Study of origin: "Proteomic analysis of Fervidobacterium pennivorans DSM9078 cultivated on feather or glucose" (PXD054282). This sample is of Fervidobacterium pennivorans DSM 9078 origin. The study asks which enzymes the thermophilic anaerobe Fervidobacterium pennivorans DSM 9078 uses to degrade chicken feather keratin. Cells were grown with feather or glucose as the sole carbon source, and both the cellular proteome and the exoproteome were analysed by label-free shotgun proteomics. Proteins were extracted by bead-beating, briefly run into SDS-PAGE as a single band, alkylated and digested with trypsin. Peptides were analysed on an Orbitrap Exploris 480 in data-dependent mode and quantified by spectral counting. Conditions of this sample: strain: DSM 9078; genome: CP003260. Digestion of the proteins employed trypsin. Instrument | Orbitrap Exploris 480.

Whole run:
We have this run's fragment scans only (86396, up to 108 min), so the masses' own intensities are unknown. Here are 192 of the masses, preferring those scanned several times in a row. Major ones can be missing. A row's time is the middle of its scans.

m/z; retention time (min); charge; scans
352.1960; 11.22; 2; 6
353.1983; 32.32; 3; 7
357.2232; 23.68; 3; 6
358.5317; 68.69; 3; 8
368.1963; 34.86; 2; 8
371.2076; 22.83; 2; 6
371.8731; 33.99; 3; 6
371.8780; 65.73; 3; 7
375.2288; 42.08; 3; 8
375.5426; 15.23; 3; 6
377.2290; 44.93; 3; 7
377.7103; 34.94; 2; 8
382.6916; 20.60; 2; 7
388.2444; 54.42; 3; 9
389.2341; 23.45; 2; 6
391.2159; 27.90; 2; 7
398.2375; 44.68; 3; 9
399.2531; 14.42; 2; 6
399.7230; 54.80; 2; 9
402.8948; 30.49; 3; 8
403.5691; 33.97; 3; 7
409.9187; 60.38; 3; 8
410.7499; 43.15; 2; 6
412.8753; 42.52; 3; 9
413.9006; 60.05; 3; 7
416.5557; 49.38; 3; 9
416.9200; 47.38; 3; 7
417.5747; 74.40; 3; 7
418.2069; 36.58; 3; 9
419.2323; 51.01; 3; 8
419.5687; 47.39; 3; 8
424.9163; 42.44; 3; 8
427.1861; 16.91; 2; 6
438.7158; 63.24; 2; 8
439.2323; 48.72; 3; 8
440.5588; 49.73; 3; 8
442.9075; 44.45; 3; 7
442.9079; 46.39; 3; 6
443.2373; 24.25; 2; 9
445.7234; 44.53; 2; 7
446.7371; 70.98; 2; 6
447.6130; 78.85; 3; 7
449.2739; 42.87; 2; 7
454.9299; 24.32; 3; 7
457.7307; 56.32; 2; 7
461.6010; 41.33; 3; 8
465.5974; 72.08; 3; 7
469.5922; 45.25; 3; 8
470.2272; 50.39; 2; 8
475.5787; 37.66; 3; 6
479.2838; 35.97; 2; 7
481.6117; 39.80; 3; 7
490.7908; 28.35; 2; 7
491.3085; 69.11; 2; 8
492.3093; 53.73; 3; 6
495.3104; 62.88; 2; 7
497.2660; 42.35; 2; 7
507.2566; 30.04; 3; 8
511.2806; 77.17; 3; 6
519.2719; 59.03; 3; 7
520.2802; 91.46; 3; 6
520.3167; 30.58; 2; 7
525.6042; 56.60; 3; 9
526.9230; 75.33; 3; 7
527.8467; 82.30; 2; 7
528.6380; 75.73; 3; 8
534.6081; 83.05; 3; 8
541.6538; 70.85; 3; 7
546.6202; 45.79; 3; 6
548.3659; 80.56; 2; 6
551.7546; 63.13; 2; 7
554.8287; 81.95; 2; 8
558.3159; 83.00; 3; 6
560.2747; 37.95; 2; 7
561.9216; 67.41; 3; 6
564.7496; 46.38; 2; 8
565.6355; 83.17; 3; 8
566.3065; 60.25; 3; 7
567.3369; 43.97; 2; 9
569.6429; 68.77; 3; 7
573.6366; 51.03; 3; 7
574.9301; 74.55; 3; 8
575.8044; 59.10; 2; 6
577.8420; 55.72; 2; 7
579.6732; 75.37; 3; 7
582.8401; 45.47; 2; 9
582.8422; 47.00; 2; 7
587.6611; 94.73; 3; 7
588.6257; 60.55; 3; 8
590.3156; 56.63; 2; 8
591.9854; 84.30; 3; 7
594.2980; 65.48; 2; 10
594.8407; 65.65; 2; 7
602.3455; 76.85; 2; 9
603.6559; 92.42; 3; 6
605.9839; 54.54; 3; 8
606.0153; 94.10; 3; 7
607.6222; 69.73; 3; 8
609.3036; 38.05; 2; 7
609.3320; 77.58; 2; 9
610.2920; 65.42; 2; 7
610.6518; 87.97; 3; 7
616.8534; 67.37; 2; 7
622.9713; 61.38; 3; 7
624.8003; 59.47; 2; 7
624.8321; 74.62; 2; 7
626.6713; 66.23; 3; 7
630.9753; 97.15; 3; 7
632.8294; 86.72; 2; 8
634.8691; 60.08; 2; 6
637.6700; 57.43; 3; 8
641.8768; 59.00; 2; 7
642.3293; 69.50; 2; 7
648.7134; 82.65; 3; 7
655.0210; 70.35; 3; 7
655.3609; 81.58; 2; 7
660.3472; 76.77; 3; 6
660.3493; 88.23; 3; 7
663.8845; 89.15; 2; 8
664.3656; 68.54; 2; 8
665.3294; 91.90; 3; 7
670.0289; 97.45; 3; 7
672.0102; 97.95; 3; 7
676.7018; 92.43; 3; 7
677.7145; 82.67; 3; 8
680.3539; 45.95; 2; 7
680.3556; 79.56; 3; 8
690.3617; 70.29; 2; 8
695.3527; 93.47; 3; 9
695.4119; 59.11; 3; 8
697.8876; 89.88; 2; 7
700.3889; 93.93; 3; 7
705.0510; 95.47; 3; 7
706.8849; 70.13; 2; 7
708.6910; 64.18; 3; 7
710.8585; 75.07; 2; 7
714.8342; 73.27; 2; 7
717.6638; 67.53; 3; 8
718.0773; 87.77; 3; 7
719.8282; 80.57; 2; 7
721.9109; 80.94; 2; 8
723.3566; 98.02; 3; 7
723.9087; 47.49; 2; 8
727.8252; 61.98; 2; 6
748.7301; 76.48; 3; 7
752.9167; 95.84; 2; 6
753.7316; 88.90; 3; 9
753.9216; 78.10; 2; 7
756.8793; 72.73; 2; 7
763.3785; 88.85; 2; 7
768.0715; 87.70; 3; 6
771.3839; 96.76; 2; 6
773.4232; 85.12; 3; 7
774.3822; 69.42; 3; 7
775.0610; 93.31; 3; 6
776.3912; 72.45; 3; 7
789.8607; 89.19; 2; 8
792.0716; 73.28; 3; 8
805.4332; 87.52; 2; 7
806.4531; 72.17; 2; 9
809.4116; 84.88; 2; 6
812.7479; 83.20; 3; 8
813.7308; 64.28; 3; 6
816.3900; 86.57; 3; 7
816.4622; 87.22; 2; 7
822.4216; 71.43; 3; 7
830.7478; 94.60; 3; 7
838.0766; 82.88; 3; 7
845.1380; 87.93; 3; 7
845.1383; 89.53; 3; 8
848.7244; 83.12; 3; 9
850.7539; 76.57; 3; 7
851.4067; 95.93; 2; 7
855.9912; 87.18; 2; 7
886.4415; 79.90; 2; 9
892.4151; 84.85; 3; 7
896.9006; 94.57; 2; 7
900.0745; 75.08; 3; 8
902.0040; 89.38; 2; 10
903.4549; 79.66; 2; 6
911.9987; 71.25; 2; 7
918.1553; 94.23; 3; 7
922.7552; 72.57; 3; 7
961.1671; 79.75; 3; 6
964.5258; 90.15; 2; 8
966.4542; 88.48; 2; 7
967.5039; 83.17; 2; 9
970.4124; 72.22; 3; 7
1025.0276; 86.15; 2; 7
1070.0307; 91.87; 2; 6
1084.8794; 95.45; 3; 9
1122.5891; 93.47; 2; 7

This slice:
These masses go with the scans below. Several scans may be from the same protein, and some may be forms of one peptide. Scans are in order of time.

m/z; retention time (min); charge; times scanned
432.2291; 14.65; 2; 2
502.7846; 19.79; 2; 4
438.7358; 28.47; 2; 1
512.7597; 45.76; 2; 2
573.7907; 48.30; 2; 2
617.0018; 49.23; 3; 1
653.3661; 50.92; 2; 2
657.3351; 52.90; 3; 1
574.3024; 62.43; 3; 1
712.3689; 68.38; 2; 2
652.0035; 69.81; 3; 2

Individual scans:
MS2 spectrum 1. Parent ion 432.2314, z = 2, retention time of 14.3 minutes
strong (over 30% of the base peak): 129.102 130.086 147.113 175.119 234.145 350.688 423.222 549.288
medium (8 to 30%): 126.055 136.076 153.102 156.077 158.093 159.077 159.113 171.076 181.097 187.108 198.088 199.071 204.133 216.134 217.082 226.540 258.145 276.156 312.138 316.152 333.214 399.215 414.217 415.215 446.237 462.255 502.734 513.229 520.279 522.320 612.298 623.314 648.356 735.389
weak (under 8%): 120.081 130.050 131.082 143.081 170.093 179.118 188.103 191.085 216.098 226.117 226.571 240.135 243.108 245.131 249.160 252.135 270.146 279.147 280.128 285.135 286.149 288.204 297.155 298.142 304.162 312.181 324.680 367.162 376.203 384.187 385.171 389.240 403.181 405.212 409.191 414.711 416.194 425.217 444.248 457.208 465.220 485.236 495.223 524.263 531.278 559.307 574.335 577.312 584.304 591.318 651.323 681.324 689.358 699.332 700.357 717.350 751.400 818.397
Assignments: 147.113 (y1+ +K); 234.145 (y2+ +S); 333.214 (y3+ +V); 462.255 (y4+ +E); 549.288 (y5+ +S); 648.356 (y6+ +V); 324.680 (y6++); 735.389 (y7+ +S); 216.098 (b2+ +QS); 129.102 (y1-H2O+); 130.086 (y1-NH3+); 216.134 (y2-H2O+); 444.248 (y4-H2O+); 531.278 (y5-H2O+); 198.088 (b2-H2O+); 199.071 (b2-NH3+); 297.155 (b3-H2O+); 298.142 (b3-NH3+); 384.187 (b4-H2O+); 385.171 (b4-NH3+); 513.229 (b5-H2O+); 612.298 (b6-H2O+); 699.332 (b7-H2O+); 188.103 (a2+); 423.222 (precursor-H2O++); 159.113 (internal-SV-CO); 187.108 (internal-SV); 217.082 (internal-SE); 316.152 (internal-VSE); 403.181 (internal-SVSE)
Peptide candidates: {"QSVSEVSK": "90%"}
Protein: S-layer protein (Ferpe_1133, H9UCJ1)

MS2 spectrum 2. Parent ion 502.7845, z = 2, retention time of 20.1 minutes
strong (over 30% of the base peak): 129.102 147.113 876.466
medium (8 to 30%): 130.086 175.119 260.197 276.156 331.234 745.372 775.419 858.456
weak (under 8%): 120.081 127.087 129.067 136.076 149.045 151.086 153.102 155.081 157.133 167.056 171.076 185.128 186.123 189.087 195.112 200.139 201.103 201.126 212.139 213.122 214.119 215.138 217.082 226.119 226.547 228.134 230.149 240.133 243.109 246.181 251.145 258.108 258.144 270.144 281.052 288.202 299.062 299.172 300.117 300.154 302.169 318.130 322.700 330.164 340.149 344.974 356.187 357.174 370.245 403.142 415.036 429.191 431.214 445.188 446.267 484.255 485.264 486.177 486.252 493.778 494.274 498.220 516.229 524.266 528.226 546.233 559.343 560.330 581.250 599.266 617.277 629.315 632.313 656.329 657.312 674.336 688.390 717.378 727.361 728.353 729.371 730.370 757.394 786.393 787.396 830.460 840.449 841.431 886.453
Assignments: 147.113 (y1+ +K); 260.197 (y2+ +I); 331.234 (y3+ +A); 559.343 (y5+ +ID); 688.390 (y6+ +E); 775.419 (y7+ +S); 876.466 (y8+ +T); 230.149 (b2+ +KT); 674.336 (b6+); 745.372 (b7+ +A); 858.456 (b8+ +I); 129.102 (y1-H2O+); 130.086 (y1-NH3+); 212.139 (b2-H2O+); 213.122 (b2-NH3+); 299.172 (b3-H2O+); 300.154 (b3-NH3+); 656.329 (b6-H2O+); 657.312 (b6-NH3+); 727.361 (b7-H2O+); 728.353 (b7-NH3+); 840.449 (b8-H2O+); 841.431 (b8-NH3+); 717.378 (a7+); 830.460 (a8+); 493.778 (precursor-H2O++); 494.274 (precursor-NH3++); 157.133 (internal-AI-CO); 171.076 (internal-TS-H2O); 185.128 (internal-AI); 189.087 (internal-TS); 217.082 (internal-SE); 300.117 (internal-TSE-H2O); 318.130 (internal-TSE); 330.164 (internal-SEI); 431.214 (internal-TSEI)
Peptide candidates: {"KTSEIDAIK": "99%"}
Protein: S-layer protein (Ferpe_1133, H9UCJ1)

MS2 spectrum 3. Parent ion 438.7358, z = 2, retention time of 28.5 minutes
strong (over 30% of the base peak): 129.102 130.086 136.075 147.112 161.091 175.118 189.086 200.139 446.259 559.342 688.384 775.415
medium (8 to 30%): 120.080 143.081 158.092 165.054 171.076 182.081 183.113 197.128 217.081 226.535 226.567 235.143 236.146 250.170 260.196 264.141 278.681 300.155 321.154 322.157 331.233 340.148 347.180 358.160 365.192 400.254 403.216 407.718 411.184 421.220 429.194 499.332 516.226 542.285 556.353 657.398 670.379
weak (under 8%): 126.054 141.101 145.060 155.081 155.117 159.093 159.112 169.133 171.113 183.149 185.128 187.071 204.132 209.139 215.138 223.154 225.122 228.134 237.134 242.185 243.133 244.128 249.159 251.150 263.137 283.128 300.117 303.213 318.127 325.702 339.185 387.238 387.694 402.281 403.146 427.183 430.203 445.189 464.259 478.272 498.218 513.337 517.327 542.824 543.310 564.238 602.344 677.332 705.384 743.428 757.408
Compared with scan 2, this peptide measures about 128.10 Da lighter. Shared peaks include that scan's y1+, y2+, y3+, y5+, y6+ and y7+.
Assignments: 147.112 (y1+ +K); 260.196 (y2+ +I); 331.233 (y3+ +A); 446.259 (y4+ +D); 559.342 (y5+ +I); 688.384 (y6+ +E); 775.415 (y7+ +S); 189.086 (b2+ +TS); 318.127 (b3+ +E); 129.102 (y1-H2O+); 130.086 (y1-NH3+); 242.185 (y2-H2O+); 670.379 (y6-H2O+); 757.408 (y7-H2O+); 171.076 (b2-H2O+); 300.117 (b3-H2O+); 161.091 (a2+); 300.155 (internal-IDA); 340.148 (internal-EID-H2O); 358.160 (internal-EID); 429.194 (internal-EIDA); 445.189 (internal-SEID)
Peptide candidates: {"TSEIDAIK": "99%"}
Protein: S-layer protein (Ferpe_1133, H9UCJ1)
Likely interfering peptide: NLKDALTGPVKR [z=3] - 175.118 (y1+); 228.134 (b2+); 303.213 (y2+); 402.281 (y3+); 499.332 (y4+); 556.353 (y5+); 657.398 (y6+)

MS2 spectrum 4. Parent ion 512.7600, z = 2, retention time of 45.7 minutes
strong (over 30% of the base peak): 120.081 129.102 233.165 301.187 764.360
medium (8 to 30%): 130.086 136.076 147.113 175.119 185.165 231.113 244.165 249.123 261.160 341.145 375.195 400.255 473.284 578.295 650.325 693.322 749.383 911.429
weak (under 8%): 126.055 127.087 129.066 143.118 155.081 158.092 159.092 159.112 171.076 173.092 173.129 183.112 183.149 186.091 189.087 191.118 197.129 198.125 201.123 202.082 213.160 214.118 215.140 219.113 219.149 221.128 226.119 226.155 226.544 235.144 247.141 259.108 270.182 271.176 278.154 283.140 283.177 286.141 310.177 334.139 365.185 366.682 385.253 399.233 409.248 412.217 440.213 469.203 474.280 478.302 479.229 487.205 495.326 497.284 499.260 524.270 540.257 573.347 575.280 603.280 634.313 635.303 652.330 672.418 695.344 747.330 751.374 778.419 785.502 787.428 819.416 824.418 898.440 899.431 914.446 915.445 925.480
Assignments: 147.113 (y1+ +K); 278.154 (y2+ +M); 365.185 (y3+ +S); 479.229 (y4+ +N); 578.295 (y5+ +V); 693.322 (y6+ +D); 764.360 (y7+ +A); 911.429 (y8+ +F); 261.160 (b2+ +IF); 129.102 (y1-H2O+); 130.086 (y1-NH3+); 231.113 (y4-H2O++); 747.330 (y7-NH3+); 233.165 (a2+); 286.141 (internal-ADV); 334.139 (internal-FAD); 120.081 (F immonium)
Peptide candidates: {"IFADVNSMK": "99%"}
Protein: S-layer protein (Ferpe_1133, H9UCJ1)

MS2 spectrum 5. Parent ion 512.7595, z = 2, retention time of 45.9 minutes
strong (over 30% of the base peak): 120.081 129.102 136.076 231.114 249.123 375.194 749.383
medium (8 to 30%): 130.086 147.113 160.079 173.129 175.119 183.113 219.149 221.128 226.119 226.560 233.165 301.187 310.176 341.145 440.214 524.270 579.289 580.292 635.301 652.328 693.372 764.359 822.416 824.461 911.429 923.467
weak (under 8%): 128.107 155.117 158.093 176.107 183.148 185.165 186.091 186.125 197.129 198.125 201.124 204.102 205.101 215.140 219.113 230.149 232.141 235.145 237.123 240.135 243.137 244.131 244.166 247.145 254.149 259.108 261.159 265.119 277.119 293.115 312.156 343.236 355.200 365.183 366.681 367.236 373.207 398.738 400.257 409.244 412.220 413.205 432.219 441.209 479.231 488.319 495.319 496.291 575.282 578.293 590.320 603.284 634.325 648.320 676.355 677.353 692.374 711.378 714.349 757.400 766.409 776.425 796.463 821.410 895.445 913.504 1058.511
The same precursor as scan 4 and at about the same time. The peaks in common include scan 4's b2+, y1+, y3+, y4+, y5+, y7+ and y8+.
Assignments: 147.113 (y1+ +K); 365.183 (y3+ +SM); 479.231 (y4+ +N); 578.293 (y5+ +V); 764.359 (y7+ +AD); 911.429 (y8+ +F); 261.159 (b2+ +IF); 129.102 (y1-H2O+); 130.086 (y1-NH3+); 231.114 (y4-H2O++); 233.165 (a2+); 120.081 (F immonium)
Peptide candidates: {"IFADVNSMK": "99%"}
Protein: S-layer protein (Ferpe_1133, H9UCJ1)

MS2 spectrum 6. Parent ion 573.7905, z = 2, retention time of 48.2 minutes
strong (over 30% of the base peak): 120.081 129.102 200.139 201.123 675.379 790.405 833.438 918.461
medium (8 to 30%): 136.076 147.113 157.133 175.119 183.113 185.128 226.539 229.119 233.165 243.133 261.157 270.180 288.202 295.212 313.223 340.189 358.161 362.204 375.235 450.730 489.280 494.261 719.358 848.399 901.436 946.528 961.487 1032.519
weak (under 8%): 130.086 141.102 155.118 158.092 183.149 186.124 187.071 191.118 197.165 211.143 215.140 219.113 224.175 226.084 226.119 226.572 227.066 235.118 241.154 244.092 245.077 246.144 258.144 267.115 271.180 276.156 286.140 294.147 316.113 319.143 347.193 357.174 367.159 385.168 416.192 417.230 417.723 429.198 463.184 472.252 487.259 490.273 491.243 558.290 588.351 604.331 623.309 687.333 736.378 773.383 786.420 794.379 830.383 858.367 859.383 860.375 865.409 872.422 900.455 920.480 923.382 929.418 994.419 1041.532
Assignments: 175.119 (y1+ +R); 288.202 (y2+ +I); 375.235 (y3+ +S); 489.280 (y4+ +N); 588.351 (y5+ +V); 675.379 (y6+ +S); 790.405 (y7+ +D); 918.461 (y8+ +Q); 229.119 (b2+ +DL); 357.174 (b3+ +Q); 859.383 (b8+); 158.092 (y1-NH3+); 271.180 (y2-NH3+); 472.252 (y4-NH3+); 773.383 (y7-NH3+); 900.455 (y8-H2O+); 901.436 (y8-NH3+); 450.730 (y8-H2O++); 201.123 (a2+)
Peptide candidates: {"DLQDSVNSIR": "99%"}
Protein: S-layer protein (Ferpe_1133, H9UCJ1)
Likely interfering peptide: IAIEDIETNK [z=2] - 147.113 (y1+); 185.128 (b2+); 261.157 (y2+); 362.204 (y3+); 491.243 (y4+); 604.331 (y5+); 719.358 (y6+); 848.399 (y7+); 961.487 (y8+); 1032.519 (y9+)

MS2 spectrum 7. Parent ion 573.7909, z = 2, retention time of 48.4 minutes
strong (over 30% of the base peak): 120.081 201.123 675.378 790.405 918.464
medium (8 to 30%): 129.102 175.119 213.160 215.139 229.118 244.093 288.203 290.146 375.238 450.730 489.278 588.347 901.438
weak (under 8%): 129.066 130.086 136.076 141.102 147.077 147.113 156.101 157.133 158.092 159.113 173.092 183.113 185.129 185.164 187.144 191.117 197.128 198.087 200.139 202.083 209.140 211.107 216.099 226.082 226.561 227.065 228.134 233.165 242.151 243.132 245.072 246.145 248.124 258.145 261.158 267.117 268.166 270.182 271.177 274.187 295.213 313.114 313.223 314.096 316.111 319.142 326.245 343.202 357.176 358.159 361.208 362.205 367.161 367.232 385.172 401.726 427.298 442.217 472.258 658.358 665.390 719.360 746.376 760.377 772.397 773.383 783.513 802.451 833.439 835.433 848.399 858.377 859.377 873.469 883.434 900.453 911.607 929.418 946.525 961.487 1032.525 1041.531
The same precursor as scan 6 and at about the same time. The peaks in common include scan 6's y1+, y2+, y3+, y4+, y5+, y6+, y7+ and y8+.
Assignments: 175.119 (y1+ +R); 288.203 (y2+ +I); 375.238 (y3+ +S); 489.278 (y4+ +N); 588.347 (y5+ +V); 675.378 (y6+ +S); 790.405 (y7+ +D); 918.464 (y8+ +Q); 229.118 (b2+ +DL); 357.176 (b3+ +Q); 859.377 (b8+); 158.092 (y1-NH3+); 271.177 (y2-NH3+); 658.358 (y6-NH3+); 772.397 (y7-H2O+); 773.383 (y7-NH3+); 900.453 (y8-H2O+); 901.438 (y8-NH3+); 450.730 (y8-H2O++); 211.107 (b2-H2O+); 201.123 (a2+); 202.083 (internal-NS); 216.099 (internal-QD-CO); 242.151 (internal-LQ); 244.093 (internal-QD)
Peptide candidates: {"DLQDSVNSIR": "99%"}
Protein: S-layer protein (Ferpe_1133, H9UCJ1)
Likely interfering peptide: IAIEDIETNK [z=2] - 147.113 (y1+); 185.129 (b2+); 261.158 (y2+); 362.205 (y3+); 719.360 (y6+); 848.399 (y7+); 961.487 (y8+); 1032.525 (y9+)

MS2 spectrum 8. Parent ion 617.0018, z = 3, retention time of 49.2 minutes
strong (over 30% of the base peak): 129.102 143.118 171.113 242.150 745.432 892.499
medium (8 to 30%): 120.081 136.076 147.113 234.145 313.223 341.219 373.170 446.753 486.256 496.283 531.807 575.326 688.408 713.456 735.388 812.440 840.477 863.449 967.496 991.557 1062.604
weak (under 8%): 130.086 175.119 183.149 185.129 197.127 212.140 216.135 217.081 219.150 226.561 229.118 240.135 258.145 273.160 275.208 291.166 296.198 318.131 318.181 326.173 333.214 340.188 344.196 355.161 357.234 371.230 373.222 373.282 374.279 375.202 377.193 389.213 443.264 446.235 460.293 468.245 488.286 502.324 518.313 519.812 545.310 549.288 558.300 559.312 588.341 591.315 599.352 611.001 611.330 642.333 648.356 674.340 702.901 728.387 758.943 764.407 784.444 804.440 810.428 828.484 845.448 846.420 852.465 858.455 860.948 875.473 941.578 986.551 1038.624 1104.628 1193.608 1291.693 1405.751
Compared with scan 2, the neutral mass is about 844.43 Da heavier. Shared peaks include that scan's b6+, b8+ and y1+. Moved by the same mass: that scan's y2+ to 1104.628 (y10+ here).
Assignments: 147.113 (y1+ +K); 234.145 (y2+ +S); 333.214 (y3+ +V); 549.288 (y5+ +SE); 648.356 (y6+ +V); 735.388 (y7+ +S); 863.449 (y8+ +Q); 991.557 (y9+ +K); 1104.628 (y10+ +I); 588.341 (y11++ +A); 810.428 (y15++); 860.948 (y16++ +T); 559.312 (b5+); 674.340 (b6+ +D); 858.455 (b8+ +AI); 986.551 (b9+ +K); 129.102 (y1-H2O+); 130.086 (y1-NH3+); 216.135 (y2-H2O+); 845.448 (y8-H2O+); 846.420 (y8-NH3+); 212.140 (b2-H2O+); 611.001 (precursor-H2O+++); 611.330 (precursor-NH3+++)
Peptide candidates: {"KTSEIDAIKQSVSEVSK": "99%"}
Protein: S-layer protein (Ferpe_1133, H9UCJ1)
Likely interfering peptide: GLYGRPPAPIDPELVKK [z=3] - 171.113 (b2+); 275.208 (y2+); 374.279 (y3+); 713.456 (y6+); 812.440 (b8+); 828.484 (y7+); 1038.624 (y9+)

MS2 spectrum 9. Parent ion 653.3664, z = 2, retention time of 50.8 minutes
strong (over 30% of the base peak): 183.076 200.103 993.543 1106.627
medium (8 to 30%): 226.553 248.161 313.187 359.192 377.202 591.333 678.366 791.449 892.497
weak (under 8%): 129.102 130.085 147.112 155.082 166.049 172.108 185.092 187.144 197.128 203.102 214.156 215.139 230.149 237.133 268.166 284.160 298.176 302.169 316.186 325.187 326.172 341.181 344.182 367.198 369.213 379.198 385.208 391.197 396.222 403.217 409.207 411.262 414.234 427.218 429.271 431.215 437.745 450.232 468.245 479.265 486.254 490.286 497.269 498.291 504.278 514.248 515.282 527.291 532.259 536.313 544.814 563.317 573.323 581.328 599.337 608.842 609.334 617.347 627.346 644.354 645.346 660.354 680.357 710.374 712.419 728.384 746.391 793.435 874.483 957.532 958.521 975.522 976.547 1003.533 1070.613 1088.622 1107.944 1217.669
Assignments: 147.112 (y1+ +K); 248.161 (y2+ +T); 377.202 (y3+ +E); 490.286 (y4+ +I); 591.333 (y5+ +T); 678.366 (y6+ +S); 791.449 (y7+ +L); 892.497 (y8+ +T); 993.543 (y9+ +T); 1106.627 (y10+ +L); 200.103 (b2+ +AQ); 313.187 (b3+ +L); 414.234 (b4+ +T); 515.282 (b5+ +T); 129.102 (y1-H2O+); 130.085 (y1-NH3+); 230.149 (y2-H2O+); 359.192 (y3-H2O+); 573.323 (y5-H2O+); 660.354 (y6-H2O+); 874.483 (y8-H2O+); 437.745 (y8-H2O++); 1088.622 (y10-H2O+); 544.814 (y10-H2O++); 1217.669 (y11-NH3+); 608.842 (y11-H2O++); 609.334 (y11-NH3++); 183.076 (b2-NH3+); 172.108 (a2+); 644.354 (precursor-H2O++); 185.092 (internal-TT-H2O); 187.144 (internal-LT-CO); 197.128 (internal-LT-H2O); 203.102 (internal-TT); 215.139 (internal-LT); 284.160 (internal-TLS-H2O); 298.176 (internal-LTT-H2O); 302.169 (internal-TLS); 316.186 (internal-LTT); 326.172 (internal-TIE-H2O); 344.182 (internal-TIE); 403.217 (internal-TTLS); 429.271 (internal-LTTL); 431.215 (internal-STIE)
Peptide candidates: {"AQLTTLSTIETK": "99%"}
Protein: S-layer protein (Ferpe_1133, H9UCJ1)

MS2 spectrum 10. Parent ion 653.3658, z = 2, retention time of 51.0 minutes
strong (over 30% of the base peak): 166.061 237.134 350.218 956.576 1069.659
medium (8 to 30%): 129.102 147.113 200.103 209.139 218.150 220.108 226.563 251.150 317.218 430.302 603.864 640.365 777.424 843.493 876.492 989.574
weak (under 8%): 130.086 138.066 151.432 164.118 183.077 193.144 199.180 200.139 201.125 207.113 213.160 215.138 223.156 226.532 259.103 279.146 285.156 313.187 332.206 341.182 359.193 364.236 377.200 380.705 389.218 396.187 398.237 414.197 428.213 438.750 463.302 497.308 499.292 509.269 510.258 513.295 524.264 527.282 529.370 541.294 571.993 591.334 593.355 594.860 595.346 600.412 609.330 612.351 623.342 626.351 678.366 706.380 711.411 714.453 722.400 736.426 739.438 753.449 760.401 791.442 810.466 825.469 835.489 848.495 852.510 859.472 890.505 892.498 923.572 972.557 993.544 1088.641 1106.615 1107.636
The same precursor as scan 9 and at about the same time. Recurring here: that scan's b2+, b3+, y1+, y3+, y5+, y6+, y8+ and y9+.
Assignments: 147.113 (y1+ +K); 377.200 (y3+ +ET); 591.334 (y5+ +TI); 678.366 (y6+ +S); 892.498 (y8+ +TL); 993.544 (y9+ +T); 200.103 (b2+ +AQ); 313.187 (b3+ +L); 129.102 (y1-H2O+); 130.086 (y1-NH3+); 359.193 (y3-H2O+); 609.330 (y11-NH3++); 183.077 (b2-NH3+)
Peptide candidates: {"AQLTTLSTIETK": "90%"}
Protein: S-layer protein (Ferpe_1133, H9UCJ1)

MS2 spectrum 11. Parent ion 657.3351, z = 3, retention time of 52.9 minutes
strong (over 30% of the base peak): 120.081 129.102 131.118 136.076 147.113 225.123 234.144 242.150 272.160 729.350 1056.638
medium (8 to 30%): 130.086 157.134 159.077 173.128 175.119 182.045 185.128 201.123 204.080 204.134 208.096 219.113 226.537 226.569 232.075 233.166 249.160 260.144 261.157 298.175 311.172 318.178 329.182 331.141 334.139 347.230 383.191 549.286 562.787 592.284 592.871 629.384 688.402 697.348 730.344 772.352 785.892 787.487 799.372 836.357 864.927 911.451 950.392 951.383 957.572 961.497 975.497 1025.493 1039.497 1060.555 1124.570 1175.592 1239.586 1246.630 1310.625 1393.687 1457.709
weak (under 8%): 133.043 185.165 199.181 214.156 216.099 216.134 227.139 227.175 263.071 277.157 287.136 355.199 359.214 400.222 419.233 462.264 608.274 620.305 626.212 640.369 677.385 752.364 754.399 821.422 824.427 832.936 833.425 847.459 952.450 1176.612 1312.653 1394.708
Assignments: 147.113 (y1+ +K); 234.144 (y2+ +S); 347.230 (y3+ +I); 462.264 (y4+ +D); 549.286 (y5+ +S); 677.385 (y6+ +K); 824.427 (y7+ +M[Oxidation]); 911.451 (y8+ +S); 1025.493 (y9+ +N); 1124.570 (y10+ +V); 562.787 (y10++); 1239.586 (y11+ +D); 620.305 (y11++); 1310.625 (y12+ +A); 1457.709 (y13+ +F); 729.350 (y13++); 785.892 (y14++ +I); 821.422 (y15++ +A); 864.927 (y16++ +S); 242.150 (b2+ +LQ); 329.182 (b3+ +S); 400.222 (b4+ +A); 129.102 (y1-H2O+); 130.086 (y1-NH3+); 216.134 (y2-H2O+); 847.459 (y8-CH4SO+); 961.497 (y9-CH4SO+); 1175.592 (y11-CH4SO+); 1246.630 (y12-CH4SO+); 697.348 (y13-CH4SO++); 225.123 (b2-NH3+); 311.172 (b3-H2O+); 383.191 (b4-NH3+); 214.156 (a2+); 272.160 (internal-SAI); 287.136 (internal-QSA); 334.139 (internal-FAD); 419.233 (internal-SAIF); 120.081 (F immonium)
Peptide candidates: {"LQSAIFADVNSM[Oxidation]KSDISK": "99%"}
Protein: S-layer protein (Ferpe_1133, H9UCJ1)

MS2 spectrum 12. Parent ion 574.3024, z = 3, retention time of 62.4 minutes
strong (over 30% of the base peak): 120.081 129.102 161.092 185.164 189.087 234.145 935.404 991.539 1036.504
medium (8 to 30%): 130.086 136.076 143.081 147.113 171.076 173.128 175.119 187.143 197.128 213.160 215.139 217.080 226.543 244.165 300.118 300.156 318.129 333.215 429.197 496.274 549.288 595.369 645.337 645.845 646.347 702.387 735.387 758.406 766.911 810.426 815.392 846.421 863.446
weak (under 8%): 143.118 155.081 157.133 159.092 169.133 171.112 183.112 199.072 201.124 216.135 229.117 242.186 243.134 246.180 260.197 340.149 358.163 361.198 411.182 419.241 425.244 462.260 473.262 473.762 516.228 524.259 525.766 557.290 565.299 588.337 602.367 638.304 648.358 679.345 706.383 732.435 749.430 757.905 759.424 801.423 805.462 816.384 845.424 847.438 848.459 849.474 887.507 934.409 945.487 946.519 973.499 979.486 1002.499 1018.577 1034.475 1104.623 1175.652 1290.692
Compared with scan 8, the neutral mass is about 128.10 Da lighter. The peaks in common include that scan's y5+, y6+, y7+, y8+, y9+, y10+, y11++ and y15++.
Assignments: 147.113 (y1+ +K); 234.145 (y2+ +S); 333.215 (y3+ +V); 462.260 (y4+ +E); 549.288 (y5+ +S); 648.358 (y6+ +V); 735.387 (y7+ +S); 863.446 (y8+ +Q); 991.539 (y9+ +K); 496.274 (y9++); 1104.623 (y10+ +I); 1175.652 (y11+ +A); 588.337 (y11++); 1290.692 (y12+ +D); 645.845 (y12++); 702.387 (y13++ +I); 766.911 (y14++ +E); 810.426 (y15++ +S); 189.087 (b2+ +TS); 318.129 (b3+ +E); 129.102 (y1-H2O+); 130.086 (y1-NH3+); 216.135 (y2-H2O+); 846.421 (y8-NH3+); 757.905 (y14-H2O++); 758.406 (y14-NH3++); 801.423 (y15-H2O++); 171.076 (b2-H2O+); 300.118 (b3-H2O+); 161.092 (a2+); 300.156 (internal-IDA); 340.149 (internal-EID-H2O); 358.163 (internal-EID); 429.197 (internal-EIDA); 646.347 (y12++ isotope)
Peptide candidates: {"TSEIDAIKQSVSEVSK": "99%"}
Protein: S-layer protein (Ferpe_1133, H9UCJ1)

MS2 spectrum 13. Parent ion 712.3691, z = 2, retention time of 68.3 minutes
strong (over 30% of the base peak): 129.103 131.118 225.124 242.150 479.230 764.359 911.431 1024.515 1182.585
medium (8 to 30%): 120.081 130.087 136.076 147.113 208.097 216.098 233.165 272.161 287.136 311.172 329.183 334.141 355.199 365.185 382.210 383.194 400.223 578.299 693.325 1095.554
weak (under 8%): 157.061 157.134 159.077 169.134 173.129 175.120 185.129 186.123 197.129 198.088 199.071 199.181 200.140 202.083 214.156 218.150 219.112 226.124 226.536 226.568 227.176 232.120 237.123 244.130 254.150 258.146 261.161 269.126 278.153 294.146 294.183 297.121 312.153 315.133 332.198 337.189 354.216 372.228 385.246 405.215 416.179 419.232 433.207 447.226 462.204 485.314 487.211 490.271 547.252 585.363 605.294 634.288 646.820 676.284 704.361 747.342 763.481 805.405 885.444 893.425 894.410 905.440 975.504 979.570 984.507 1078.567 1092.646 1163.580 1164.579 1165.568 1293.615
Relative to scan 4, this peptide measures about 399.22 Da heavier. Shared peaks include that scan's y1+, y2+, y3+, y4+, y5+, y6+, y7+ and y8+.
Assignments: 147.113 (y1+ +K); 278.153 (y2+ +M); 365.185 (y3+ +S); 479.230 (y4+ +N); 578.299 (y5+ +V); 693.325 (y6+ +D); 764.359 (y7+ +A); 911.431 (y8+ +F); 1024.515 (y9+ +I); 1095.554 (y10+ +A); 1182.585 (y11+ +S); 242.150 (b2+ +LQ); 329.183 (b3+ +S); 400.223 (b4+ +A); 129.103 (y1-H2O+); 130.087 (y1-NH3+); 462.204 (y4-NH3+); 747.342 (y7-NH3+); 893.425 (y8-H2O+); 894.410 (y8-NH3+); 1164.579 (y11-H2O+); 1165.568 (y11-NH3+); 1293.615 (y12-NH3+); 646.820 (y12-H2O++); 225.124 (b2-NH3+); 311.172 (b3-H2O+); 312.153 (b3-NH3+); 382.210 (b4-H2O+); 383.194 (b4-NH3+); 214.156 (a2+); 372.228 (a4+); 157.134 (internal-AI-CO); 159.077 (internal-SA); 185.129 (internal-AI); 198.088 (internal-QS-H2O); 202.083 (internal-NS); 216.098 (internal-QS); 219.112 (internal-FA); 233.165 (internal-IF-CO); 254.150 (internal-SAI-H2O); 261.161 (internal-IF); 269.126 (internal-QSA-H2O); 272.161 (internal-SAI); 287.136 (internal-QSA); 332.198 (internal-AIF); 334.141 (internal-FAD); 416.179 (internal-DVNS); 419.232 (internal-SAIF); 433.207 (internal-FADV); 447.226 (internal-IFAD); 120.081 (F immonium)
Peptide candidates: {"LQSAIFADVNSMK": "99%"}
Protein: S-layer protein (Ferpe_1133, H9UCJ1)

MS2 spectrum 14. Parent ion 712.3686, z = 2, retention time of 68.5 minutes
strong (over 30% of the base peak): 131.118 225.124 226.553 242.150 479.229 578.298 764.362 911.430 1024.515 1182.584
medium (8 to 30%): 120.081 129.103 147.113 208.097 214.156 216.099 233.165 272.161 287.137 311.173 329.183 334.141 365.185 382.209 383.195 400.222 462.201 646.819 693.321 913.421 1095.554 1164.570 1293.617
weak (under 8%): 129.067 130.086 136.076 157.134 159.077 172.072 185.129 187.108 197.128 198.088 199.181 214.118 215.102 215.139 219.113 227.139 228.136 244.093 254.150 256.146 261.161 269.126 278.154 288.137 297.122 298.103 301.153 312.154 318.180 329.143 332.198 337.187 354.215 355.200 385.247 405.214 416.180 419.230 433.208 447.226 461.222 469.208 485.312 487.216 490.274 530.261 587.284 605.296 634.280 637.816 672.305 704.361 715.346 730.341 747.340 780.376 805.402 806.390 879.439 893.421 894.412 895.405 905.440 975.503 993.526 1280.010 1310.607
Same precursor as scan 13 and at about the same time. The peaks in common include scan 13's y4+, y5+, y6+, y7+, y8+, y9+, y10+ and y11+.
Assignments: 147.113 (y1+ +K); 278.154 (y2+ +M); 365.185 (y3+ +S); 479.229 (y4+ +N); 578.298 (y5+ +V); 693.321 (y6+ +D); 764.362 (y7+ +A); 911.430 (y8+ +F); 1024.515 (y9+ +I); 1095.554 (y10+ +A); 1182.584 (y11+ +S); 242.150 (b2+ +LQ); 329.183 (b3+ +S); 400.222 (b4+ +A); 129.103 (y1-H2O+); 130.086 (y1-NH3+); 461.222 (y4-H2O+); 462.201 (y4-NH3+); 747.340 (y7-NH3+); 893.421 (y8-H2O+); 894.412 (y8-NH3+); 1164.570 (y11-H2O+); 1293.617 (y12-NH3+); 646.819 (y12-H2O++); 225.124 (b2-NH3+); 311.173 (b3-H2O+); 312.154 (b3-NH3+); 382.209 (b4-H2O+); 383.195 (b4-NH3+); 214.156 (a2+); 157.134 (internal-AI-CO); 159.077 (internal-SA); 185.129 (internal-AI); 187.108 (internal-DV-CO); 198.088 (internal-QS-H2O); 214.118 (internal-VN); 215.102 (internal-DV); 216.099 (internal-QS); 219.113 (internal-FA); 233.165 (internal-IF-CO); 254.150 (internal-SAI-H2O); 261.161 (internal-IF); 269.126 (internal-QSA-H2O); 272.161 (internal-SAI); 287.137 (internal-QSA); 301.153 (internal-VNS); 329.143 (internal-DVN); 332.198 (internal-AIF); 334.141 (internal-FAD); 416.180 (internal-DVNS); 419.230 (internal-SAIF); 433.208 (internal-FADV); 447.226 (internal-IFAD); 120.081 (F immonium)
Peptide candidates: {"LQSAIFADVNSMK": "99%"}
Protein: S-layer protein (Ferpe_1133, H9UCJ1)

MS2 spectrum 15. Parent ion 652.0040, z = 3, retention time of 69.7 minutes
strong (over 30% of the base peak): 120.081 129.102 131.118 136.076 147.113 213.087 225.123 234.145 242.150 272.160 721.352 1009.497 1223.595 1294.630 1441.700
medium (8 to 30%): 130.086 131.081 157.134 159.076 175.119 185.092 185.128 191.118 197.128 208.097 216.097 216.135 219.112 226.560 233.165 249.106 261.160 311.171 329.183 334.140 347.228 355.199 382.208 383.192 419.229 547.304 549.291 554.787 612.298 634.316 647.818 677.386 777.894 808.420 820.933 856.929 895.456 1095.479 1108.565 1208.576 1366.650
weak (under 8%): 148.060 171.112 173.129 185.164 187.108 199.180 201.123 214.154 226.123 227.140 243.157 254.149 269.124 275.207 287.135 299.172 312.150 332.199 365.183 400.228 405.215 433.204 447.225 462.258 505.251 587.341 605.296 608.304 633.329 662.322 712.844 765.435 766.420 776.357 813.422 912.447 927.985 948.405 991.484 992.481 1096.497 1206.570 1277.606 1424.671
Compared with scan 11, the neutral mass is about 15.99 Da lighter. The peaks in common include that scan's b2+, b3+, y1+, y2+, y3+, y4+, y5+ and y6+. Moved by the same mass, divided by the ion's charge: scan 11's y7+ to 808.420, y8+ to 895.456, y9+ to 1009.497, y10+ to 1108.565, y10++ to 554.787.
Assignments: 147.113 (y1+ +K); 234.145 (y2+ +S); 347.228 (y3+ +I); 462.258 (y4+ +D); 549.291 (y5+ +S); 677.386 (y6+ +K); 808.420 (y7+ +M); 895.456 (y8+ +S); 1009.497 (y9+ +N); 505.251 (y9++); 1108.565 (y10+ +V); 554.787 (y10++); 1223.595 (y11+ +D); 612.298 (y11++); 1294.630 (y12+ +A); 647.818 (y12++); 1441.700 (y13+ +F); 721.352 (y13++); 777.894 (y14++ +I); 856.929 (y16++ +SA); 242.150 (b2+ +LQ); 329.183 (b3+ +S); 129.102 (y1-H2O+); 130.086 (y1-NH3+); 216.135 (y2-H2O+); 991.484 (y9-H2O+); 1206.570 (y11-NH3+); 1424.671 (y13-NH3+); 712.844 (y13-NH3++); 912.447 (y17-NH3++); 225.123 (b2-NH3+); 311.171 (b3-H2O+); 382.208 (b4-H2O+); 383.192 (b4-NH3+); 214.154 (a2+); 131.081 (internal-SA-CO); 157.134 (internal-AI-CO); 159.076 (internal-SA); 173.129 (internal-IS-CO); 185.128 (internal-AI); 191.118 (internal-FA-CO); 201.123 (internal-IS); 216.097 (internal-QS); 219.112 (internal-FA); 233.165 (internal-IF-CO); 254.149 (internal-SAI-H2O); 261.160 (internal-IF); 269.124 (internal-QSA-H2O); 272.160 (internal-SAI); 287.135 (internal-QSA); 332.199 (internal-AIF); 334.140 (internal-FAD); 419.229 (internal-SAIF); 433.204 (internal-FADV); 447.225 (internal-IFAD); 120.081 (F immonium); 992.481 (y9-H2O+ isotope)
Peptide candidates: {"LQSAIFADVNSMKSDISK": "99%"}
Protein: S-layer protein (Ferpe_1133, H9UCJ1)

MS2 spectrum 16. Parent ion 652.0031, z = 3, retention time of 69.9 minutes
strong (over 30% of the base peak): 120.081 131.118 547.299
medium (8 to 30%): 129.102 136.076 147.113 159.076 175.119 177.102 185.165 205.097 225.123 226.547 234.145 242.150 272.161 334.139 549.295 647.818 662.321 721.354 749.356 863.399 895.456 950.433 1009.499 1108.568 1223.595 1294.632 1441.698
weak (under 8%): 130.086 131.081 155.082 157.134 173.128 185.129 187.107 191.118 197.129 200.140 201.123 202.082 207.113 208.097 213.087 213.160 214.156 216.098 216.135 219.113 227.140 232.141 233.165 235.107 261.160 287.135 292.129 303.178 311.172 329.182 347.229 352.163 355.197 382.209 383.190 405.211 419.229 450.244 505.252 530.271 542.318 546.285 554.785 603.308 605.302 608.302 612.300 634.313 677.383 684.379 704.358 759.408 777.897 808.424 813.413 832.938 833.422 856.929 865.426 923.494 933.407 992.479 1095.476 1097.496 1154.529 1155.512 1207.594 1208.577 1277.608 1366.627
The same precursor as scan 15 and at about the same time. Recurring here: that scan's y11+, y11++, y12+, y12++, y13+, y13++, y14++ and y16++.
Assignments: 147.113 (y1+ +K); 234.145 (y2+ +S); 347.229 (y3+ +I); 677.383 (y6+ +KSD); 808.424 (y7+ +M); 895.456 (y8+ +S); 1009.499 (y9+ +N); 505.252 (y9++); 1108.568 (y10+ +V); 554.785 (y10++); 1223.595 (y11+ +D); 612.300 (y11++); 1294.632 (y12+ +A); 647.818 (y12++); 1441.698 (y13+ +F); 721.354 (y13++); 777.897 (y14++ +I); 813.413 (y15++ +A); 856.929 (y16++ +S); 242.150 (b2+ +LQ); 329.182 (b3+ +S); 1277.608 (b12+); 129.102 (y1-H2O+); 130.086 (y1-NH3+); 216.135 (y2-H2O+); 992.479 (y9-NH3+); 225.123 (b2-NH3+); 311.172 (b3-H2O+); 382.209 (b4-H2O+); 383.190 (b4-NH3+); 214.156 (a2+); 131.081 (internal-SA-CO); 157.134 (internal-AI-CO); 159.076 (internal-SA); 173.128 (internal-IS-CO); 185.129 (internal-AI); 191.118 (internal-FA-CO); 201.123 (internal-IS); 202.082 (internal-NS); 216.098 (internal-QS); 219.113 (internal-FA); 233.165 (internal-IF-CO); 261.160 (internal-IF); 272.161 (internal-SAI); 287.135 (internal-QSA); 334.139 (internal-FAD); 419.229 (internal-SAIF); 120.081 (F immonium)
Peptide candidates: {"LQSAIFADVNSMKSDISK": "99%"}
Protein: S-layer protein (Ferpe_1133, H9UCJ1)
Likely interfering peptide: FGFSNSDPFAGR [z=2] - 175.119 (y1+); 205.097 (b2+); 232.141 (y2+); 303.178 (y3+); 352.163 (b3+); 450.244 (y4+); 547.299 (y5+); 662.321 (y6+); 749.356 (y7+); 863.399 (y8+); 950.433 (y9+); 1097.496 (y10+); 1154.529 (y11+)

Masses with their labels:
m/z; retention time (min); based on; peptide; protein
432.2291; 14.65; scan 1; QSVSEVSK; S-layer protein (H9UCJ1)
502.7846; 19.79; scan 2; KTSEIDAIK; S-layer protein (H9UCJ1)
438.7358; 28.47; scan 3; TSEIDAIK; S-layer protein (H9UCJ1)
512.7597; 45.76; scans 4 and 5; IFADVNSMK; S-layer protein (H9UCJ1)
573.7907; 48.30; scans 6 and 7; DLQDSVNSIR; S-layer protein (H9UCJ1)
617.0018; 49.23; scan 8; KTSEIDAIKQSVSEVSK; S-layer protein (H9UCJ1)
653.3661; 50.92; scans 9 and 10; AQLTTLSTIETK; S-layer protein (H9UCJ1)
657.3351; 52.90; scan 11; LQSAIFADVNSM[Oxidation]KSDISK; S-layer protein (H9UCJ1)
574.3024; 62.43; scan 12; TSEIDAIKQSVSEVSK; S-layer protein (H9UCJ1)
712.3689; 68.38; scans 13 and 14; LQSAIFADVNSMK; S-layer protein (H9UCJ1)
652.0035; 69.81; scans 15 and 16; LQSAIFADVNSMKSDISK; S-layer protein (H9UCJ1)

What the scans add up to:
- Scans 1, 2, 3, 4, 5, 6, 7, 8, 9, 10, 11, 12, 13, 14, 15 and 16: 10 peptides of S-layer protein (Ferpe_1133, H9UCJ1). These scans cover residues 248-269 and 276-310 of its 469 residues.